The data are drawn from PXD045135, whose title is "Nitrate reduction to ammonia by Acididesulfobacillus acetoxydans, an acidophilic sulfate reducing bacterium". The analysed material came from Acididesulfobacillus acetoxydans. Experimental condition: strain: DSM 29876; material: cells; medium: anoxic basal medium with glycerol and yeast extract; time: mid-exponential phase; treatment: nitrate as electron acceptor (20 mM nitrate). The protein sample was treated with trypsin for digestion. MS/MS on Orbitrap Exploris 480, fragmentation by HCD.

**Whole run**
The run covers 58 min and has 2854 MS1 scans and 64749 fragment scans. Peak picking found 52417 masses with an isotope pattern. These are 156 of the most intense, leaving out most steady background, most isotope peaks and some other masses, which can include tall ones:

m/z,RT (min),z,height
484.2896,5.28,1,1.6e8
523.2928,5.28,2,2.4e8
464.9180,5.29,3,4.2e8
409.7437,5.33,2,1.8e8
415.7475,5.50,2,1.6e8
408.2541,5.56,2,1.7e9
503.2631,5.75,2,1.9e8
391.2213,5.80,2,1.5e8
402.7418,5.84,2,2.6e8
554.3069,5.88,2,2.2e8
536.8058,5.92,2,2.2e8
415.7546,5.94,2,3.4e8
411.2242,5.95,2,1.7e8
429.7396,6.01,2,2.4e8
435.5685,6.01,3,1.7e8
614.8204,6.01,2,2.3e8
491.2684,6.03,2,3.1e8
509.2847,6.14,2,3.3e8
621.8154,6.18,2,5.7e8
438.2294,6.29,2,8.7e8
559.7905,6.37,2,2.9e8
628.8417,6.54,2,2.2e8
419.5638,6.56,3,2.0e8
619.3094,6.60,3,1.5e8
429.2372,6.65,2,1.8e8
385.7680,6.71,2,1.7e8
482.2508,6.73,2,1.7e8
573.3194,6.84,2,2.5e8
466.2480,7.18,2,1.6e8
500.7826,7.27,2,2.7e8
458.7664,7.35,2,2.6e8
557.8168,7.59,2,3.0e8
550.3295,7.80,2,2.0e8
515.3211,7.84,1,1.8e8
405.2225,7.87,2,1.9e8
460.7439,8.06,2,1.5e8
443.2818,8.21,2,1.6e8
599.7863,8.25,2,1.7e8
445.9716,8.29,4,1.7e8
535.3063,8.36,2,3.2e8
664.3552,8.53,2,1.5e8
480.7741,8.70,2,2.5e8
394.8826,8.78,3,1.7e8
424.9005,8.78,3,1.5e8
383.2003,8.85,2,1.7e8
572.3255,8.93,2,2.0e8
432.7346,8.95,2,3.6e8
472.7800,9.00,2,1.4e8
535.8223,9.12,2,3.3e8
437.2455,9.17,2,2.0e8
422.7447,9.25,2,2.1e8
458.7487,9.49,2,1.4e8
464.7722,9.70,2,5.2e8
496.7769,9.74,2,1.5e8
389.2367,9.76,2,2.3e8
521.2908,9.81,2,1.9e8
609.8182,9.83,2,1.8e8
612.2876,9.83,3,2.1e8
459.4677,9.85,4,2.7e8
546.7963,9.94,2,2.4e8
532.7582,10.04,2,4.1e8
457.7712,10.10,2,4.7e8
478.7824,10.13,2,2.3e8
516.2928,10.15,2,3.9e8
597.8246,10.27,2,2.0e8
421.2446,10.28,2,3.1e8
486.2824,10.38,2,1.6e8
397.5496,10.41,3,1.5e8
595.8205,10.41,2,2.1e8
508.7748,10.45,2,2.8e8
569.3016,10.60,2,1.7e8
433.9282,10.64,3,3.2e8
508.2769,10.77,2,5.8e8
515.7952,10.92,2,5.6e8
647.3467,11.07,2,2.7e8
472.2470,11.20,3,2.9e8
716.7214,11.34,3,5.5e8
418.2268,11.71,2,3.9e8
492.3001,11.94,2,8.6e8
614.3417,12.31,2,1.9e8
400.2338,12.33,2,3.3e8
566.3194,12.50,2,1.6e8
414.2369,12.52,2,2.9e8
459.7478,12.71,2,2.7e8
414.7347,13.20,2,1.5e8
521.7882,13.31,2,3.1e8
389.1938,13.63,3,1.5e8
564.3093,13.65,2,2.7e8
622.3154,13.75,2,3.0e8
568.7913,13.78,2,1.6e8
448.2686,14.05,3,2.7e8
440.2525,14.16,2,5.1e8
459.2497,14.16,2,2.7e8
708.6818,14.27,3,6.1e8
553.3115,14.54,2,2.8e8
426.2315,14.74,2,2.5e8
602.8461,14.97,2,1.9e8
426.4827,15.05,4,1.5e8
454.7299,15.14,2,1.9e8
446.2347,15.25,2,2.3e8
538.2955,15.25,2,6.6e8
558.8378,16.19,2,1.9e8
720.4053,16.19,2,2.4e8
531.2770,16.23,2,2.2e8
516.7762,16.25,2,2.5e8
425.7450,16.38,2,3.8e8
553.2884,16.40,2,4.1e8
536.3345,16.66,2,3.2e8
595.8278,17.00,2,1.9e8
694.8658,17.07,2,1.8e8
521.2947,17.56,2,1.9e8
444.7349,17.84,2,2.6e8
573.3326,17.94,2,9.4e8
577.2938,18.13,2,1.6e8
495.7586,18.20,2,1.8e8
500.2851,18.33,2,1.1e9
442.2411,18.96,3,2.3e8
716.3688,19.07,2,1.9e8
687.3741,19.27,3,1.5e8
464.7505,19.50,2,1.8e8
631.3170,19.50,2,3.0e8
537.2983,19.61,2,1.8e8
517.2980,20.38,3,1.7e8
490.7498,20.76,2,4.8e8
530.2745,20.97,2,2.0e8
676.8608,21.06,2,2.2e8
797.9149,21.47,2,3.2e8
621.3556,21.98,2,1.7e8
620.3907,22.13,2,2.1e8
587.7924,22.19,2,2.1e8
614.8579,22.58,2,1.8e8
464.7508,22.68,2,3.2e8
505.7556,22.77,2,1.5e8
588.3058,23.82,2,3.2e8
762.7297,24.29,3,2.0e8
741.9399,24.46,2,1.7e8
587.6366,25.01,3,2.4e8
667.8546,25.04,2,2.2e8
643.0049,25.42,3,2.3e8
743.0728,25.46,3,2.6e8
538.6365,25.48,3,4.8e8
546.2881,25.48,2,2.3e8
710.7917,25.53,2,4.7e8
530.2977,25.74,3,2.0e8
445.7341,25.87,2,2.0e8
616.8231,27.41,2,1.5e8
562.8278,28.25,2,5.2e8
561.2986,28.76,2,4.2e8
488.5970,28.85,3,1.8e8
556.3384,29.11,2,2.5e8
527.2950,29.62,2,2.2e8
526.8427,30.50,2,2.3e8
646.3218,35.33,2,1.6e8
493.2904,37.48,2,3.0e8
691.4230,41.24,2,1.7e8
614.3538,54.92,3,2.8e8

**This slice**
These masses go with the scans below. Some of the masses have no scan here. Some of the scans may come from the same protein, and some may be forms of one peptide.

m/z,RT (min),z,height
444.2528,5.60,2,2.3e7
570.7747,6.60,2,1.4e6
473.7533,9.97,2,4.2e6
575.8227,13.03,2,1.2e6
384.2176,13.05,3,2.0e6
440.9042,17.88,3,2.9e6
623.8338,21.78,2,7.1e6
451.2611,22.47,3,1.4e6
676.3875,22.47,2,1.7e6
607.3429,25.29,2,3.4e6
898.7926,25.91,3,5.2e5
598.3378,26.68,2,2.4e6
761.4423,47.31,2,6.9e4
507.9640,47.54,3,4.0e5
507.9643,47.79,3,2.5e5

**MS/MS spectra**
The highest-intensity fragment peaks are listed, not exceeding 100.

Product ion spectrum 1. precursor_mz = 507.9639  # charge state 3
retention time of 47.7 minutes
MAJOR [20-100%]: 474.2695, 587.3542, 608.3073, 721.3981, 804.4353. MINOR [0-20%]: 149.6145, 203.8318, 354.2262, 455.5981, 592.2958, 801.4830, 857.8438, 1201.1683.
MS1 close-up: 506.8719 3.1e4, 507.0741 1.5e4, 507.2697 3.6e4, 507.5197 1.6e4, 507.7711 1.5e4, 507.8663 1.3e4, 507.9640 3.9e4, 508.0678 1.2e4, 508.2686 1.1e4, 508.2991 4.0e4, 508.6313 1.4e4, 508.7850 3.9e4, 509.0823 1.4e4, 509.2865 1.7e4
ID: EHLDILTLLGIER, probability 0.90
Source protein: Selenocysteine-specific elongation factor (DEACI_0437, A0A8S0W1S3)
Assignments: 474.2695 [y4], 587.3542 [y5], 801.4830 [y7], 608.3073 [b5], 721.3981 [b6], 804.4353 [b7-H2O]

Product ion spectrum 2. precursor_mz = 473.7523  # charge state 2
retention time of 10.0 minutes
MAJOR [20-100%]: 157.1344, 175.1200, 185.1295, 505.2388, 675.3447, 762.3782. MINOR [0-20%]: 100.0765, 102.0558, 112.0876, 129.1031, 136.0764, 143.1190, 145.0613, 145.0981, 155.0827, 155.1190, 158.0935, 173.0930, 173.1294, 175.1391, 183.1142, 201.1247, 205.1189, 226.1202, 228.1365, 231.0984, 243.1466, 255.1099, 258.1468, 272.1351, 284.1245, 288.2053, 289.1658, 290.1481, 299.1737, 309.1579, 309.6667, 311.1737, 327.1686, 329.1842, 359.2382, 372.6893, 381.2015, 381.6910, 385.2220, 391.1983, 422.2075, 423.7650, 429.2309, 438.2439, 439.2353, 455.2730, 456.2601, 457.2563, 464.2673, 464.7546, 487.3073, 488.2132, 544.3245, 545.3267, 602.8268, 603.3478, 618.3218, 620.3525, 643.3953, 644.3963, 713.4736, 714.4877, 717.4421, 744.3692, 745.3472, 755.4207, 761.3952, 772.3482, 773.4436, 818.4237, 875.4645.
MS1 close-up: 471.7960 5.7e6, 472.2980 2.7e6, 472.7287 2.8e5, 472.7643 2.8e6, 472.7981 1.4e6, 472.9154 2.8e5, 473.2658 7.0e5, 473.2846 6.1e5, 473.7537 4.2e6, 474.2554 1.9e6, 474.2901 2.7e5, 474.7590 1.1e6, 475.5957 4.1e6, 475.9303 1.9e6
ID: ALSGINTDR, probability 0.99
Source protein: Selenocysteine-specific elongation factor (DEACI_0437, A0A8S0W1S3)
Assignments: 175.1200 [y1], 290.1481 [y2], 391.1983 [y3], 505.2388 [y4], 618.3218 [y5], 309.6667 [y5²⁺], 675.3447 [y6], 762.3782 [y7], 381.6910 [y7²⁺], 875.4645 [y8], 185.1295 [b2], 329.1842 [b4], 158.0935 [y1-NH3], 272.1351 [y2-H2O], 488.2132 [y4-NH3], 744.3692 [y7-H2O], 745.3472 [y7-NH3], 372.6893 [y7-H2O²⁺], 429.2309 [y8-H2O²⁺], 311.1737 [b4-H2O], 157.1344 [a2], 464.7546 [parent-H2O²⁺], 145.0613 [int SG], 173.1294 [int LS-CO], 183.1142 [int LS-H2O], 201.1247 [int LS], 228.1365 [int IN], 258.1468 [int LSG], 112.0876 [imm(R-NH3)]

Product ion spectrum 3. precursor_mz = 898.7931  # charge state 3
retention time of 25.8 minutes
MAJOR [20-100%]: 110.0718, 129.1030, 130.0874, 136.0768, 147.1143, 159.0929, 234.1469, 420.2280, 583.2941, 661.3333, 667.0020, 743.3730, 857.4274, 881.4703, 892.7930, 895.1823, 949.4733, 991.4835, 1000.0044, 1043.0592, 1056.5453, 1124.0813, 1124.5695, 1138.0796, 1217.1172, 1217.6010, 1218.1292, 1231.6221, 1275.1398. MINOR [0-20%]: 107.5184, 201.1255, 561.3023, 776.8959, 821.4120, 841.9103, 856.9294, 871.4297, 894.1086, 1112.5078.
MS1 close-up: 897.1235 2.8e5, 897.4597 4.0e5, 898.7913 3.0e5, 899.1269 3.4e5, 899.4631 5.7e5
ID: SLREQERLEESQLNGQTLYWSK, probability 0.90
Source protein: Selenocysteine-specific elongation factor (DEACI_0437, A0A8S0W1S3)
Assignments: 147.1143 [y1], 234.1469 [y2], 420.2280 [y3], 583.2941 [y4], 841.9103 [y14²⁺], 201.1255 [b2], 743.3730 [b6], 856.9294 [b14²⁺], 949.4733 [b16²⁺], 1000.0044 [b17²⁺], 1056.5453 [b18²⁺], 1138.0796 [b19²⁺], 129.1030 [y1-H2O], 130.0874 [y1-NH3], 881.4703 [b7-H2O], 1124.5695 [b9-NH3], 991.4835 [b17-NH3²⁺], 892.7930 [parent-H2O³⁺], 136.0768 [imm(Y)], 159.0929 [imm(W)], 857.4274 [b14²⁺+i]

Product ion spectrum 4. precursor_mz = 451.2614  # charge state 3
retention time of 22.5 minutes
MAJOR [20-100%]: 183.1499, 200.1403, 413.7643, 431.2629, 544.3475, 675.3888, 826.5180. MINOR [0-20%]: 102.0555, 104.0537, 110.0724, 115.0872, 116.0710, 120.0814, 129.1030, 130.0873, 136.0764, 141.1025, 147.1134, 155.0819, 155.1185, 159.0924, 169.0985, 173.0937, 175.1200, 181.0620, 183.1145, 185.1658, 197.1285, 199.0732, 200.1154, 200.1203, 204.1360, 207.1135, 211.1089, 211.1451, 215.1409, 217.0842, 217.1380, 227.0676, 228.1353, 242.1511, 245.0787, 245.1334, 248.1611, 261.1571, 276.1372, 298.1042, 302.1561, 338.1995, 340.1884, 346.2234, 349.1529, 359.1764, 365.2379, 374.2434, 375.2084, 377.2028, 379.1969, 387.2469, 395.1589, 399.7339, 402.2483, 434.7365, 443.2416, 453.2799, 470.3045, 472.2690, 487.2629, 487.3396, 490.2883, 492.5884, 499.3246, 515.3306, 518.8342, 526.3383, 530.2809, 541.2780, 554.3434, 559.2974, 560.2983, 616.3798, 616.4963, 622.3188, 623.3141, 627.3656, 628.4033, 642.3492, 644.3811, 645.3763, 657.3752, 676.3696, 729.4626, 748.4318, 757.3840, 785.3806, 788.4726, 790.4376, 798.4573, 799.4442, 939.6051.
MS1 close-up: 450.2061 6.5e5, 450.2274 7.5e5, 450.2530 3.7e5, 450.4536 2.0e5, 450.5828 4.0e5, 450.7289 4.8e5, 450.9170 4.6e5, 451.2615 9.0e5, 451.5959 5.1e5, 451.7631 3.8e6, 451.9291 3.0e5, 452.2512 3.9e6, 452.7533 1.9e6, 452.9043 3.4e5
ID: EDAPLPIELAKR, probability 0.99
Source protein: Selenocysteine-specific elongation factor (DEACI_0437, A0A8S0W1S3)
Assignments: 175.1200 [y1], 487.3396 [y4], 616.3798 [y5], 729.4626 [y6], 365.2379 [y6²⁺], 826.5180 [y7], 413.7643 [y7²⁺], 939.6051 [y8], 470.3045 [y8²⁺], 518.8342 [y9²⁺], 346.2234 [y9³⁺], 554.3434 [y10²⁺], 245.0787 [b2], 623.3141 [b6], 227.0676 [b2-H2O], 298.1042 [b3-H2O], 395.1589 [b4-H2O], 102.0555 [a1], 217.0842 [a2], 340.1884 [int PIE]
Probable second peptide in the scan: NIMIGLGGK (2+, m/z 451.76): 147.1134 [y1], 204.1360 [y2], 228.1353 [b2], 261.1571 [y3], 359.1764 [b3], 374.2434 [y4], 431.2629 [y5], 544.3475 [y6], 675.3888 [y7], 788.4726 [y8]

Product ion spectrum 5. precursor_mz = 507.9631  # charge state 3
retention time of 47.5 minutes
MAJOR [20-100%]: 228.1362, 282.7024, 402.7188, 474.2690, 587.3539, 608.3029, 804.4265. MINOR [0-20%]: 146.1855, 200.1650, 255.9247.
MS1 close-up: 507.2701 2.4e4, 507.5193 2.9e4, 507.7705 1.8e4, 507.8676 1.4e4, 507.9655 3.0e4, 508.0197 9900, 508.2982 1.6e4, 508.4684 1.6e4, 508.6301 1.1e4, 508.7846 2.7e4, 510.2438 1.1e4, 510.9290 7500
Same precursor as scan 1 and at about the same time. The peaks in common include scan 1's b5, y4 and y5.
ID: EHLDILTLLGIER, probability 0.90
Source protein: Selenocysteine-specific elongation factor (DEACI_0437, A0A8S0W1S3)
Assignments: 474.2690 [y4], 587.3539 [y5], 608.3029 [b5], 804.4265 [b7-H2O], 402.7188 [b7-H2O²⁺]

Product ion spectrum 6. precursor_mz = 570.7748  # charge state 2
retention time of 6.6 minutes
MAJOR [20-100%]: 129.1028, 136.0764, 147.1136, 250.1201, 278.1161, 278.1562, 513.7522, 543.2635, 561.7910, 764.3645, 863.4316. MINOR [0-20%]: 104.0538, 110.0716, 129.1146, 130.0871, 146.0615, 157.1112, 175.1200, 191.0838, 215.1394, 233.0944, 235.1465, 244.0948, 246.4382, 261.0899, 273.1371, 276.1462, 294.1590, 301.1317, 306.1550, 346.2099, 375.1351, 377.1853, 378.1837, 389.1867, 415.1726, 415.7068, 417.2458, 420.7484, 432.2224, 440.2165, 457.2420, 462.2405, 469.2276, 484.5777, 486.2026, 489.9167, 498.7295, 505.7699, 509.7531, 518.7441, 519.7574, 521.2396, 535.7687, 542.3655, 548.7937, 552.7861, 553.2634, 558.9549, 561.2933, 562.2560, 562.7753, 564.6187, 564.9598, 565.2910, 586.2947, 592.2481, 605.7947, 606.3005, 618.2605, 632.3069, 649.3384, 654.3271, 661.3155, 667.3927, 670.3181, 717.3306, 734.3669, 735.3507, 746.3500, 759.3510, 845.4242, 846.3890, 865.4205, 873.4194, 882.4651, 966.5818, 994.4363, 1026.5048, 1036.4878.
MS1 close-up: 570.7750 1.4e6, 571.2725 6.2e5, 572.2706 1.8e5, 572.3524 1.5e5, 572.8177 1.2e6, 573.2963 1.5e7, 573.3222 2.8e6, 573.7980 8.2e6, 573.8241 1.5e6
ID: NYVDKNEMK, probability 0.99
Source protein: PTS system, Lactose/Cellobiose specific IIB subunit (DEACI_3091, A0A8S0XD12)
Assignments: 147.1136 [y1], 278.1562 [y2], 521.2396 [y4], 649.3384 [y5], 764.3645 [y6], 863.4316 [y7], 432.2224 [y7²⁺], 1026.5048 [y8], 513.7522 [y8²⁺], 278.1161 [b2], 377.1853 [b3], 994.4363 [b8], 129.1028 [y1-H2O], 130.0871 [y1-NH3], 389.1867 [y3-H2O], 632.3069 [y5-NH3], 746.3500 [y6-H2O], 845.4242 [y7-H2O], 261.0899 [b2-NH3], 717.3306 [b6-NH3], 250.1201 [a2], 562.2560 [parent-NH3²⁺], 244.0948 [int NE], 375.1351 [int NEM], 457.2420 [int VDKN], 104.0538 [imm(M)], 136.0764 [imm(Y)]
Probable second peptide in the scan: EGASQHLAAGAK (2+, m/z 570.29): 346.2099 [y4], 417.2458 [y5], 667.3927 [y7], 865.4205 [b9]

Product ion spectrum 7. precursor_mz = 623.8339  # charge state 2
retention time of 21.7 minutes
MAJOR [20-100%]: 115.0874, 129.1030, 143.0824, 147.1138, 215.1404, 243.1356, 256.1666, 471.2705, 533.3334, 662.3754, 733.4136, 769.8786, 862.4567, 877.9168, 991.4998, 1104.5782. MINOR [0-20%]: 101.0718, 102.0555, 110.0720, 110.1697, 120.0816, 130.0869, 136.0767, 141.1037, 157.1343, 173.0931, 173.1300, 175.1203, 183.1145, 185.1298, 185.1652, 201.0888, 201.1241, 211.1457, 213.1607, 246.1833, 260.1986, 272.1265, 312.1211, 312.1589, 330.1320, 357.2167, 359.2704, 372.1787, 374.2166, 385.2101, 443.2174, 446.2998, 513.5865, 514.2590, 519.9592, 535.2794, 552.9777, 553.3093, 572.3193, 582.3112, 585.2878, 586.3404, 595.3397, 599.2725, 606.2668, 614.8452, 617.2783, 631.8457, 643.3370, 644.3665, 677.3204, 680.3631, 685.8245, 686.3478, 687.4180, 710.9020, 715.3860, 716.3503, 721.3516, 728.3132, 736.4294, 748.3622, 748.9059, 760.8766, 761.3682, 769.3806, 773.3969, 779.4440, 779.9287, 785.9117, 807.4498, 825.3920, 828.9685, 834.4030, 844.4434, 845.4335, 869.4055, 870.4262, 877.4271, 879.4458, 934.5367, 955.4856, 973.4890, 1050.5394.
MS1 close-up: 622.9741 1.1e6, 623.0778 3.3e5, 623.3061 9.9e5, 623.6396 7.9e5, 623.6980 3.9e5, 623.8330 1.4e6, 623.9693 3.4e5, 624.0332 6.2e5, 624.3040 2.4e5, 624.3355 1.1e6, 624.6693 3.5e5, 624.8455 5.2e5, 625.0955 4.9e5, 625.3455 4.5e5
ID: AALEEAESSLVK, probability 0.99
Source protein: Selenocysteine-specific elongation factor (DEACI_0437, A0A8S0W1S3)
Assignments: 147.1138 [y1], 246.1833 [y2], 359.2704 [y3], 446.2998 [y4], 533.3334 [y5], 662.3754 [y6], 733.4136 [y7], 862.4567 [y8], 991.4998 [y9], 1104.5782 [y10], 143.0824 [b2], 256.1666 [b3], 385.2101 [b4], 514.2590 [b5], 585.2878 [b6], 129.1030 [y1-H2O], 130.0869 [y1-NH3], 644.3665 [y6-H2O], 844.4434 [y8-H2O], 845.4335 [y8-NH3], 973.4890 [y9-H2O], 115.0874 [a2], 357.2167 [a4], 157.1343 [int AL-CO], 173.0931 [int EA-CO], 173.1300 [int SL-CO], 183.1145 [int SL-H2O], 185.1298 [int AL], 185.1652 [int LV-CO], 201.0888 [int EA], 201.1241 [int SL], 213.1607 [int LV], 215.1404 [int LE-CO], 243.1356 [int LE], 312.1211 [int EEA-H2O], 330.1320 [int EEA], 372.1787 [int LEE], 443.2174 [int ALEE], 102.0555 [imm(E)]

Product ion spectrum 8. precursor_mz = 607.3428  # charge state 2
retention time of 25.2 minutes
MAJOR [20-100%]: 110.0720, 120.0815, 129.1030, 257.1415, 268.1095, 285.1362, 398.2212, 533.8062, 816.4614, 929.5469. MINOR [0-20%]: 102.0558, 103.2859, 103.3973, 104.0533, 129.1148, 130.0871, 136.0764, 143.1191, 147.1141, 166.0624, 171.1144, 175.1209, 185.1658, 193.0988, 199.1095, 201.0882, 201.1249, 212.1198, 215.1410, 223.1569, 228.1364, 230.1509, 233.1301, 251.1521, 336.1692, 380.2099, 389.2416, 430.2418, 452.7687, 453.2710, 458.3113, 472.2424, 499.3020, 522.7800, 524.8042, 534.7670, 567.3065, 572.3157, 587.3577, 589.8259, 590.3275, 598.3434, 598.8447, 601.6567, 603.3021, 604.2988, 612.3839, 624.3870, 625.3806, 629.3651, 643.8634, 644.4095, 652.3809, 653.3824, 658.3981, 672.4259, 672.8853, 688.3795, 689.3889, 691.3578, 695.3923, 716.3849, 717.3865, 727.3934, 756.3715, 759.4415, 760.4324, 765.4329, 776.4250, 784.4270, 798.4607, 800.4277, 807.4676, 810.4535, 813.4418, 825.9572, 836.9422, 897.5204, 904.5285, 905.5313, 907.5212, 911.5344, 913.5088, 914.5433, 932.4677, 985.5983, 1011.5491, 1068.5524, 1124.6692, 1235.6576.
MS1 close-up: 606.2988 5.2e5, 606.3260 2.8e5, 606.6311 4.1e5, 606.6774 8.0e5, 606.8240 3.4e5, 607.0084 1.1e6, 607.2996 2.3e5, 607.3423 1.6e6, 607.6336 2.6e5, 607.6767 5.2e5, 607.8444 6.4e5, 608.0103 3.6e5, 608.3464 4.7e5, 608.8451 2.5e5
ID: FHLGTAEILGR, probability 0.99
Source protein: Selenocysteine-specific elongation factor (DEACI_0437, A0A8S0W1S3)
Assignments: 175.1209 [y1], 458.3113 [y4], 587.3577 [y5], 658.3981 [y6], 759.4415 [y7], 816.4614 [y8], 929.5469 [y9], 533.8062 [y10²⁺], 285.1362 [b2], 398.2212 [b3], 756.3715 [b7], 911.5344 [y9-H2O], 524.8042 [y10-H2O²⁺], 380.2099 [b3-H2O], 257.1415 [a2], 143.1191 [int LG-CO], 171.1144 [int LG], 201.0882 [int AE], 223.1569 [int HL-CO], 251.1521 [int HL], 102.0558 [imm(E)], 110.0720 [imm(H)], 120.0815 [imm(F)], 129.1148 [imm(R)]

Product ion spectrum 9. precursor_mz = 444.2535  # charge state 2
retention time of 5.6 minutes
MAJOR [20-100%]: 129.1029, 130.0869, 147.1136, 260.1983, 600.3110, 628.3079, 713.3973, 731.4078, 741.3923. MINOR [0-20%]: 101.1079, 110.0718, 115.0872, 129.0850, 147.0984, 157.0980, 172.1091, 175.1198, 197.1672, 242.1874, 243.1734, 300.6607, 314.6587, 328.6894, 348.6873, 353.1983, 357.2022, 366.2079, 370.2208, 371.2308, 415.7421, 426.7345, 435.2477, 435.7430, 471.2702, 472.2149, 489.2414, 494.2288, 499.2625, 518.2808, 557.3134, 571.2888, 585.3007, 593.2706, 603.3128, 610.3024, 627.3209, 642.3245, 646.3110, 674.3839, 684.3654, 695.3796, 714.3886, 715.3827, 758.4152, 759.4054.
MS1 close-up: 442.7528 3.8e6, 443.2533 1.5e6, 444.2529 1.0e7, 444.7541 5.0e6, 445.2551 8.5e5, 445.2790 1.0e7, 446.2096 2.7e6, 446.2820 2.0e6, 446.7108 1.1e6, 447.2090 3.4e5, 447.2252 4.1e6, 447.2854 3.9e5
ID: GVGREELK, probability 0.99
Source protein: Selenocysteine-specific elongation factor (DEACI_0437, A0A8S0W1S3)
Assignments: 147.1136 [y1], 260.1983 [y2], 518.2808 [y4], 674.3839 [y5], 731.4078 [y6], 366.2079 [y6²⁺], 415.7421 [y7²⁺], 157.0980 [b2], 370.2208 [b4], 499.2625 [b5], 628.3079 [b6], 314.6587 [b6²⁺], 741.3923 [b7], 130.0869 [y1-NH3], 242.1874 [y2-H2O], 243.1734 [y2-NH3], 371.2308 [y3-H2O], 328.6894 [y5-H2O²⁺], 713.3973 [y6-H2O], 357.2022 [y6-H2O²⁺], 353.1983 [b4-NH3], 610.3024 [b6-H2O], 129.1029 [a2], 471.2702 [a5], 600.3110 [a6], 435.2477 [parent-H2O²⁺], 435.7430 [parent-NH3²⁺], 472.2149 [int GREE], 101.1079 [imm(K)]

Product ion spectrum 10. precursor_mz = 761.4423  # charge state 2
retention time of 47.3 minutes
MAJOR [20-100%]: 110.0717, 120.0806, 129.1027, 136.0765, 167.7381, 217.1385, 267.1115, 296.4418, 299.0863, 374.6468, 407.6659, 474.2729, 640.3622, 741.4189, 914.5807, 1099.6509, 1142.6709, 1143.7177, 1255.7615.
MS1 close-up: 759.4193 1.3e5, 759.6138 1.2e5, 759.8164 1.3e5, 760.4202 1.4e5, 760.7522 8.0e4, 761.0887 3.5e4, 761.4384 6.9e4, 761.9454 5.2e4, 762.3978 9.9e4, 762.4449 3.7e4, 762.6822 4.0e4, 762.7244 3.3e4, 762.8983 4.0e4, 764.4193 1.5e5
ID: EHLDILTLLGIER, probability 0.90
Source protein: Selenocysteine-specific elongation factor (DEACI_0437, A0A8S0W1S3)
Assignments: 474.2729 [y4], 914.5807 [y8], 1142.6709 [y10], 1255.7615 [y11], 267.1115 [b2], 110.0717 [imm(H)]

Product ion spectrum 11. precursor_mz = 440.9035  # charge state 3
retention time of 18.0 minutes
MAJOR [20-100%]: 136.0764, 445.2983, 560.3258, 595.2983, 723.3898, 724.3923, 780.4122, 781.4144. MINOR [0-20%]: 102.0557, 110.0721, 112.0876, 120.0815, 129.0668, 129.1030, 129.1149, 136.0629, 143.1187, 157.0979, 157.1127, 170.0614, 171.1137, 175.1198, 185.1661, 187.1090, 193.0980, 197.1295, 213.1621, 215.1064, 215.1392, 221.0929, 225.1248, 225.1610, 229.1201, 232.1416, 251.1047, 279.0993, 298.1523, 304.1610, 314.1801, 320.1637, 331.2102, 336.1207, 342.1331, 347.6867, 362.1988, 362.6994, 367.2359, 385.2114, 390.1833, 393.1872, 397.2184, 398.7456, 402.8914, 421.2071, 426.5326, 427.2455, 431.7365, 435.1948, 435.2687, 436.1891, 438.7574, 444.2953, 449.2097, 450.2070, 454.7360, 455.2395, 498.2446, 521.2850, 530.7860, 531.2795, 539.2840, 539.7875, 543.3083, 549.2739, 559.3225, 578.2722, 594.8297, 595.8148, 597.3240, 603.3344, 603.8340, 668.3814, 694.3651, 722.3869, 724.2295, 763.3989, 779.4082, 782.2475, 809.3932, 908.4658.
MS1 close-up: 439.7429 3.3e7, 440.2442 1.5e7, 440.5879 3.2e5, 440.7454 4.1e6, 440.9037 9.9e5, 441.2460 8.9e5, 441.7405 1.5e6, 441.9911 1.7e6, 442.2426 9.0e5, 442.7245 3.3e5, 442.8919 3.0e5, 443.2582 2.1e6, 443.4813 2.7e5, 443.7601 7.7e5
ID: EIGIVDVPGHER, probability 0.99
Source protein: Selenocysteine-specific elongation factor (DEACI_0437, A0A8S0W1S3)
Assignments: 175.1198 [y1], 304.1610 [y2], 498.2446 [y4], 595.2983 [y5], 298.1523 [y5²⁺], 694.3651 [y6], 347.6867 [y6²⁺], 809.3932 [y7], 908.4658 [y8], 454.7360 [y8²⁺], 539.7875 [y10²⁺], 578.2722 [y5-NH3], 530.7860 [y10-H2O²⁺], 531.2795 [y10-NH3²⁺], 225.1248 [b2-H2O], 102.0557 [a1], 215.1392 [a2], 110.0721 [imm(H)], 112.0876 [imm(R-NH3)], 129.1149 [imm(R)]
Probable second peptide in the scan: VGYDLVGR (2+, m/z 439.74): 157.0979 [b2], 232.1416 [y2], 320.1637 [b3], 331.2102 [y3], 444.2953 [y4], 559.3225 [y5], 722.3869 [y6], 779.4082 [y7]

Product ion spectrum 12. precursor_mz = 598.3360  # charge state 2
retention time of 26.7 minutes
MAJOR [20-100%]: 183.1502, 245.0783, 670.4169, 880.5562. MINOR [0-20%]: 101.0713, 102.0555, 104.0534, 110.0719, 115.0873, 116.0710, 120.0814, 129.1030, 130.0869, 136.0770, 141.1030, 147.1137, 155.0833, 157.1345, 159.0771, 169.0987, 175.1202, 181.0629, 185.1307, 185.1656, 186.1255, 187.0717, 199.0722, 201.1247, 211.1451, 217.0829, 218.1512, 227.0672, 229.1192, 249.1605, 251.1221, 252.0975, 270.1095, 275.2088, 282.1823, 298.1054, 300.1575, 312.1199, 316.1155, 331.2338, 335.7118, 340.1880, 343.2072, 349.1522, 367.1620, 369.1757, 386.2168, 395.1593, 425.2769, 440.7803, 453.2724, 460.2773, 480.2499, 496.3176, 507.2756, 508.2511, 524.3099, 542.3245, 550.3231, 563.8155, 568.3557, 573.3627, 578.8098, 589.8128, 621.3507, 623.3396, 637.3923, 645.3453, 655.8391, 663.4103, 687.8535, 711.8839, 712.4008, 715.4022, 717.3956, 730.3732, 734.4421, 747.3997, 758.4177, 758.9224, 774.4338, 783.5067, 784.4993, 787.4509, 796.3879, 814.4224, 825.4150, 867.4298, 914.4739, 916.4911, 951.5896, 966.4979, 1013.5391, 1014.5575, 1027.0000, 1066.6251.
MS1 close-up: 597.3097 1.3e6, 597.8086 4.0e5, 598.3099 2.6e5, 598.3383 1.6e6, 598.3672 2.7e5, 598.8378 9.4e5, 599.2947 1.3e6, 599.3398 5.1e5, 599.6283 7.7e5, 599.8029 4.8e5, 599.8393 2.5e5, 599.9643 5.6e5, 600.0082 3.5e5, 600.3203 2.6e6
Against scan 4, this peptide measures about 156.10 Da lighter. The peaks in common include scan 4's b2. Moved by the same mass, divided by the ion's charge: that scan's y4 to 331.2338 (y3 here), y5 to 460.2773 (y4 here), y6 to 573.3627 (y5 here), y7 to 670.4169 (y6 here), y7²⁺ to 335.7118 (y6²⁺ here).
ID: EDAPLPIELAK, probability 0.99
Source protein: Selenocysteine-specific elongation factor (DEACI_0437, A0A8S0W1S3)
Assignments: 147.1137 [y1], 218.1512 [y2], 331.2338 [y3], 460.2773 [y4], 573.3627 [y5], 670.4169 [y6], 335.7118 [y6²⁺], 783.5067 [y7], 880.5562 [y8], 440.7803 [y8²⁺], 951.5896 [y9], 1066.6251 [y10], 245.0783 [b2], 316.1155 [b3], 129.1030 [y1-H2O], 130.0869 [y1-NH3], 201.1247 [y2-NH3], 227.0672 [b2-H2O], 298.1054 [b3-H2O], 395.1593 [b4-H2O], 102.0555 [a1], 217.0829 [a2], 141.1030 [int AP-CO], 157.1345 [int LA-CO], 169.0987 [int AP], 183.1502 [int PL-CO], 185.1307 [int LA], 211.1451 [int PL], 282.1823 [int APL], 340.1880 [int PIE], 453.2724 [int LPIE], 524.3099 [int PIELA], 550.3231 [int PLPIE], 663.4103 [int PLPIEL]
Probable second peptide in the scan: GELGFYIVSDGSPKPAR (3+, m/z 598.31): 175.1202 [y1], 187.0717 [b2], 300.1575 [b3], 568.3557 [y5], 914.4739 [y9], 966.4979 [b9], 1013.5391 [y10]

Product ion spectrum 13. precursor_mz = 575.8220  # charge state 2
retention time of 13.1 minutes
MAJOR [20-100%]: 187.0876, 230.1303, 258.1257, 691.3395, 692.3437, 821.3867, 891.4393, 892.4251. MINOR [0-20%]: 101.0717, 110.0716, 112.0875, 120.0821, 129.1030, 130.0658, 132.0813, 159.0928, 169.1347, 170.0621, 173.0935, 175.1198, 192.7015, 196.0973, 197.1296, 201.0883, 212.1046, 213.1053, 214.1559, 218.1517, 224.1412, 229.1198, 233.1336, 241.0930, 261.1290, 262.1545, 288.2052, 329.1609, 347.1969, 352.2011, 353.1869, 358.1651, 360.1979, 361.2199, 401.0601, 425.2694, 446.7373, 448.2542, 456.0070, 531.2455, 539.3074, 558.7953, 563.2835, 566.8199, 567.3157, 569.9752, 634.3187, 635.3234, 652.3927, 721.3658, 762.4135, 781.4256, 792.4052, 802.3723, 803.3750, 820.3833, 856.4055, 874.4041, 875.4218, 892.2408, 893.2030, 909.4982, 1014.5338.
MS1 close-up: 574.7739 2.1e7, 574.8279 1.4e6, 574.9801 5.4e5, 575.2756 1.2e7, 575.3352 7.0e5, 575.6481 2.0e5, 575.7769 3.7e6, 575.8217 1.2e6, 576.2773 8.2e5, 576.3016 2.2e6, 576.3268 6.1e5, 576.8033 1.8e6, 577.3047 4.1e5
ID: QLQELNHLR, probability 0.90
Source protein: Acetyl-CoA carboxylase (DEACI_2480, A0A8S0WZ59)
Assignments: 175.1198 [y1], 288.2052 [y2], 425.2694 [y3], 539.3074 [y4], 652.3927 [y5], 909.4982 [y7], 446.7373 [y7-NH3²⁺], 224.1412 [b2-H2O], 352.2011 [b3-H2O], 353.1869 [b3-NH3], 101.0717 [a1], 214.1559 [a2], 566.8199 [parent-H2O²⁺], 567.3157 [parent-NH3²⁺], 110.0716 [imm(H)], 112.0875 [imm(R-NH3)]
Probable second peptide in the scan: AWAEGADSVSR (2+, m/z 574.77): 258.1257 [b2], 262.1545 [y2], 329.1609 [b3], 361.2199 [y3], 448.2542 [y4], 563.2835 [y5], 634.3187 [y6], 691.3395 [y7], 820.3833 [y8]

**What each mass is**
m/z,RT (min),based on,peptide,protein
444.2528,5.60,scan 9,GVGREELK,Selenocysteine-specific elongation factor (A0A8S0W1S3)
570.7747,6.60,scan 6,NYVDKNEMK,"PTS system, Lactose/Cellobiose specific IIB subunit (A0A8S0XD12)"
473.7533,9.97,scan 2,ALSGINTDR,Selenocysteine-specific elongation factor (A0A8S0W1S3)
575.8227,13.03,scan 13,QLQELNHLR,Acetyl-CoA carboxylase (A0A8S0WZ59)
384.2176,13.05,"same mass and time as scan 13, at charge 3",QLQELNHLR,Acetyl-CoA carboxylase (A0A8S0WZ59)
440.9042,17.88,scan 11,EIGIVDVPGHER,Selenocysteine-specific elongation factor (A0A8S0W1S3)
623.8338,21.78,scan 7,AALEEAESSLVK,Selenocysteine-specific elongation factor (A0A8S0W1S3)
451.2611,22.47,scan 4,EDAPLPIELAKR,Selenocysteine-specific elongation factor (A0A8S0W1S3)
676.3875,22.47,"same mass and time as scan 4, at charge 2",EDAPLPIELAKR,Selenocysteine-specific elongation factor (A0A8S0W1S3)
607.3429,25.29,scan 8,FHLGTAEILGR,Selenocysteine-specific elongation factor (A0A8S0W1S3)
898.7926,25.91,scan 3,SLREQERLEESQLNGQTLYWSK,Selenocysteine-specific elongation factor (A0A8S0W1S3)
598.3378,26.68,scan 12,EDAPLPIELAK,Selenocysteine-specific elongation factor (A0A8S0W1S3)
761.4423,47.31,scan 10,EHLDILTLLGIER,Selenocysteine-specific elongation factor (A0A8S0W1S3)
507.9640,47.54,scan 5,EHLDILTLLGIER,Selenocysteine-specific elongation factor (A0A8S0W1S3)
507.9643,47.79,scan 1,EHLDILTLLGIER,Selenocysteine-specific elongation factor (A0A8S0W1S3)

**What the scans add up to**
- Scans 1, 2, 3, 4, 5, 7, 8, 9, 10, 11 and 12: 9 peptides of Selenocysteine-specific elongation factor (DEACI_0437, A0A8S0W1S3). These scans cover residues 24-32, 57-68, 99-111, 296-306, 416-437, 463-470, 506-517 and 573-584 of its 631 residues.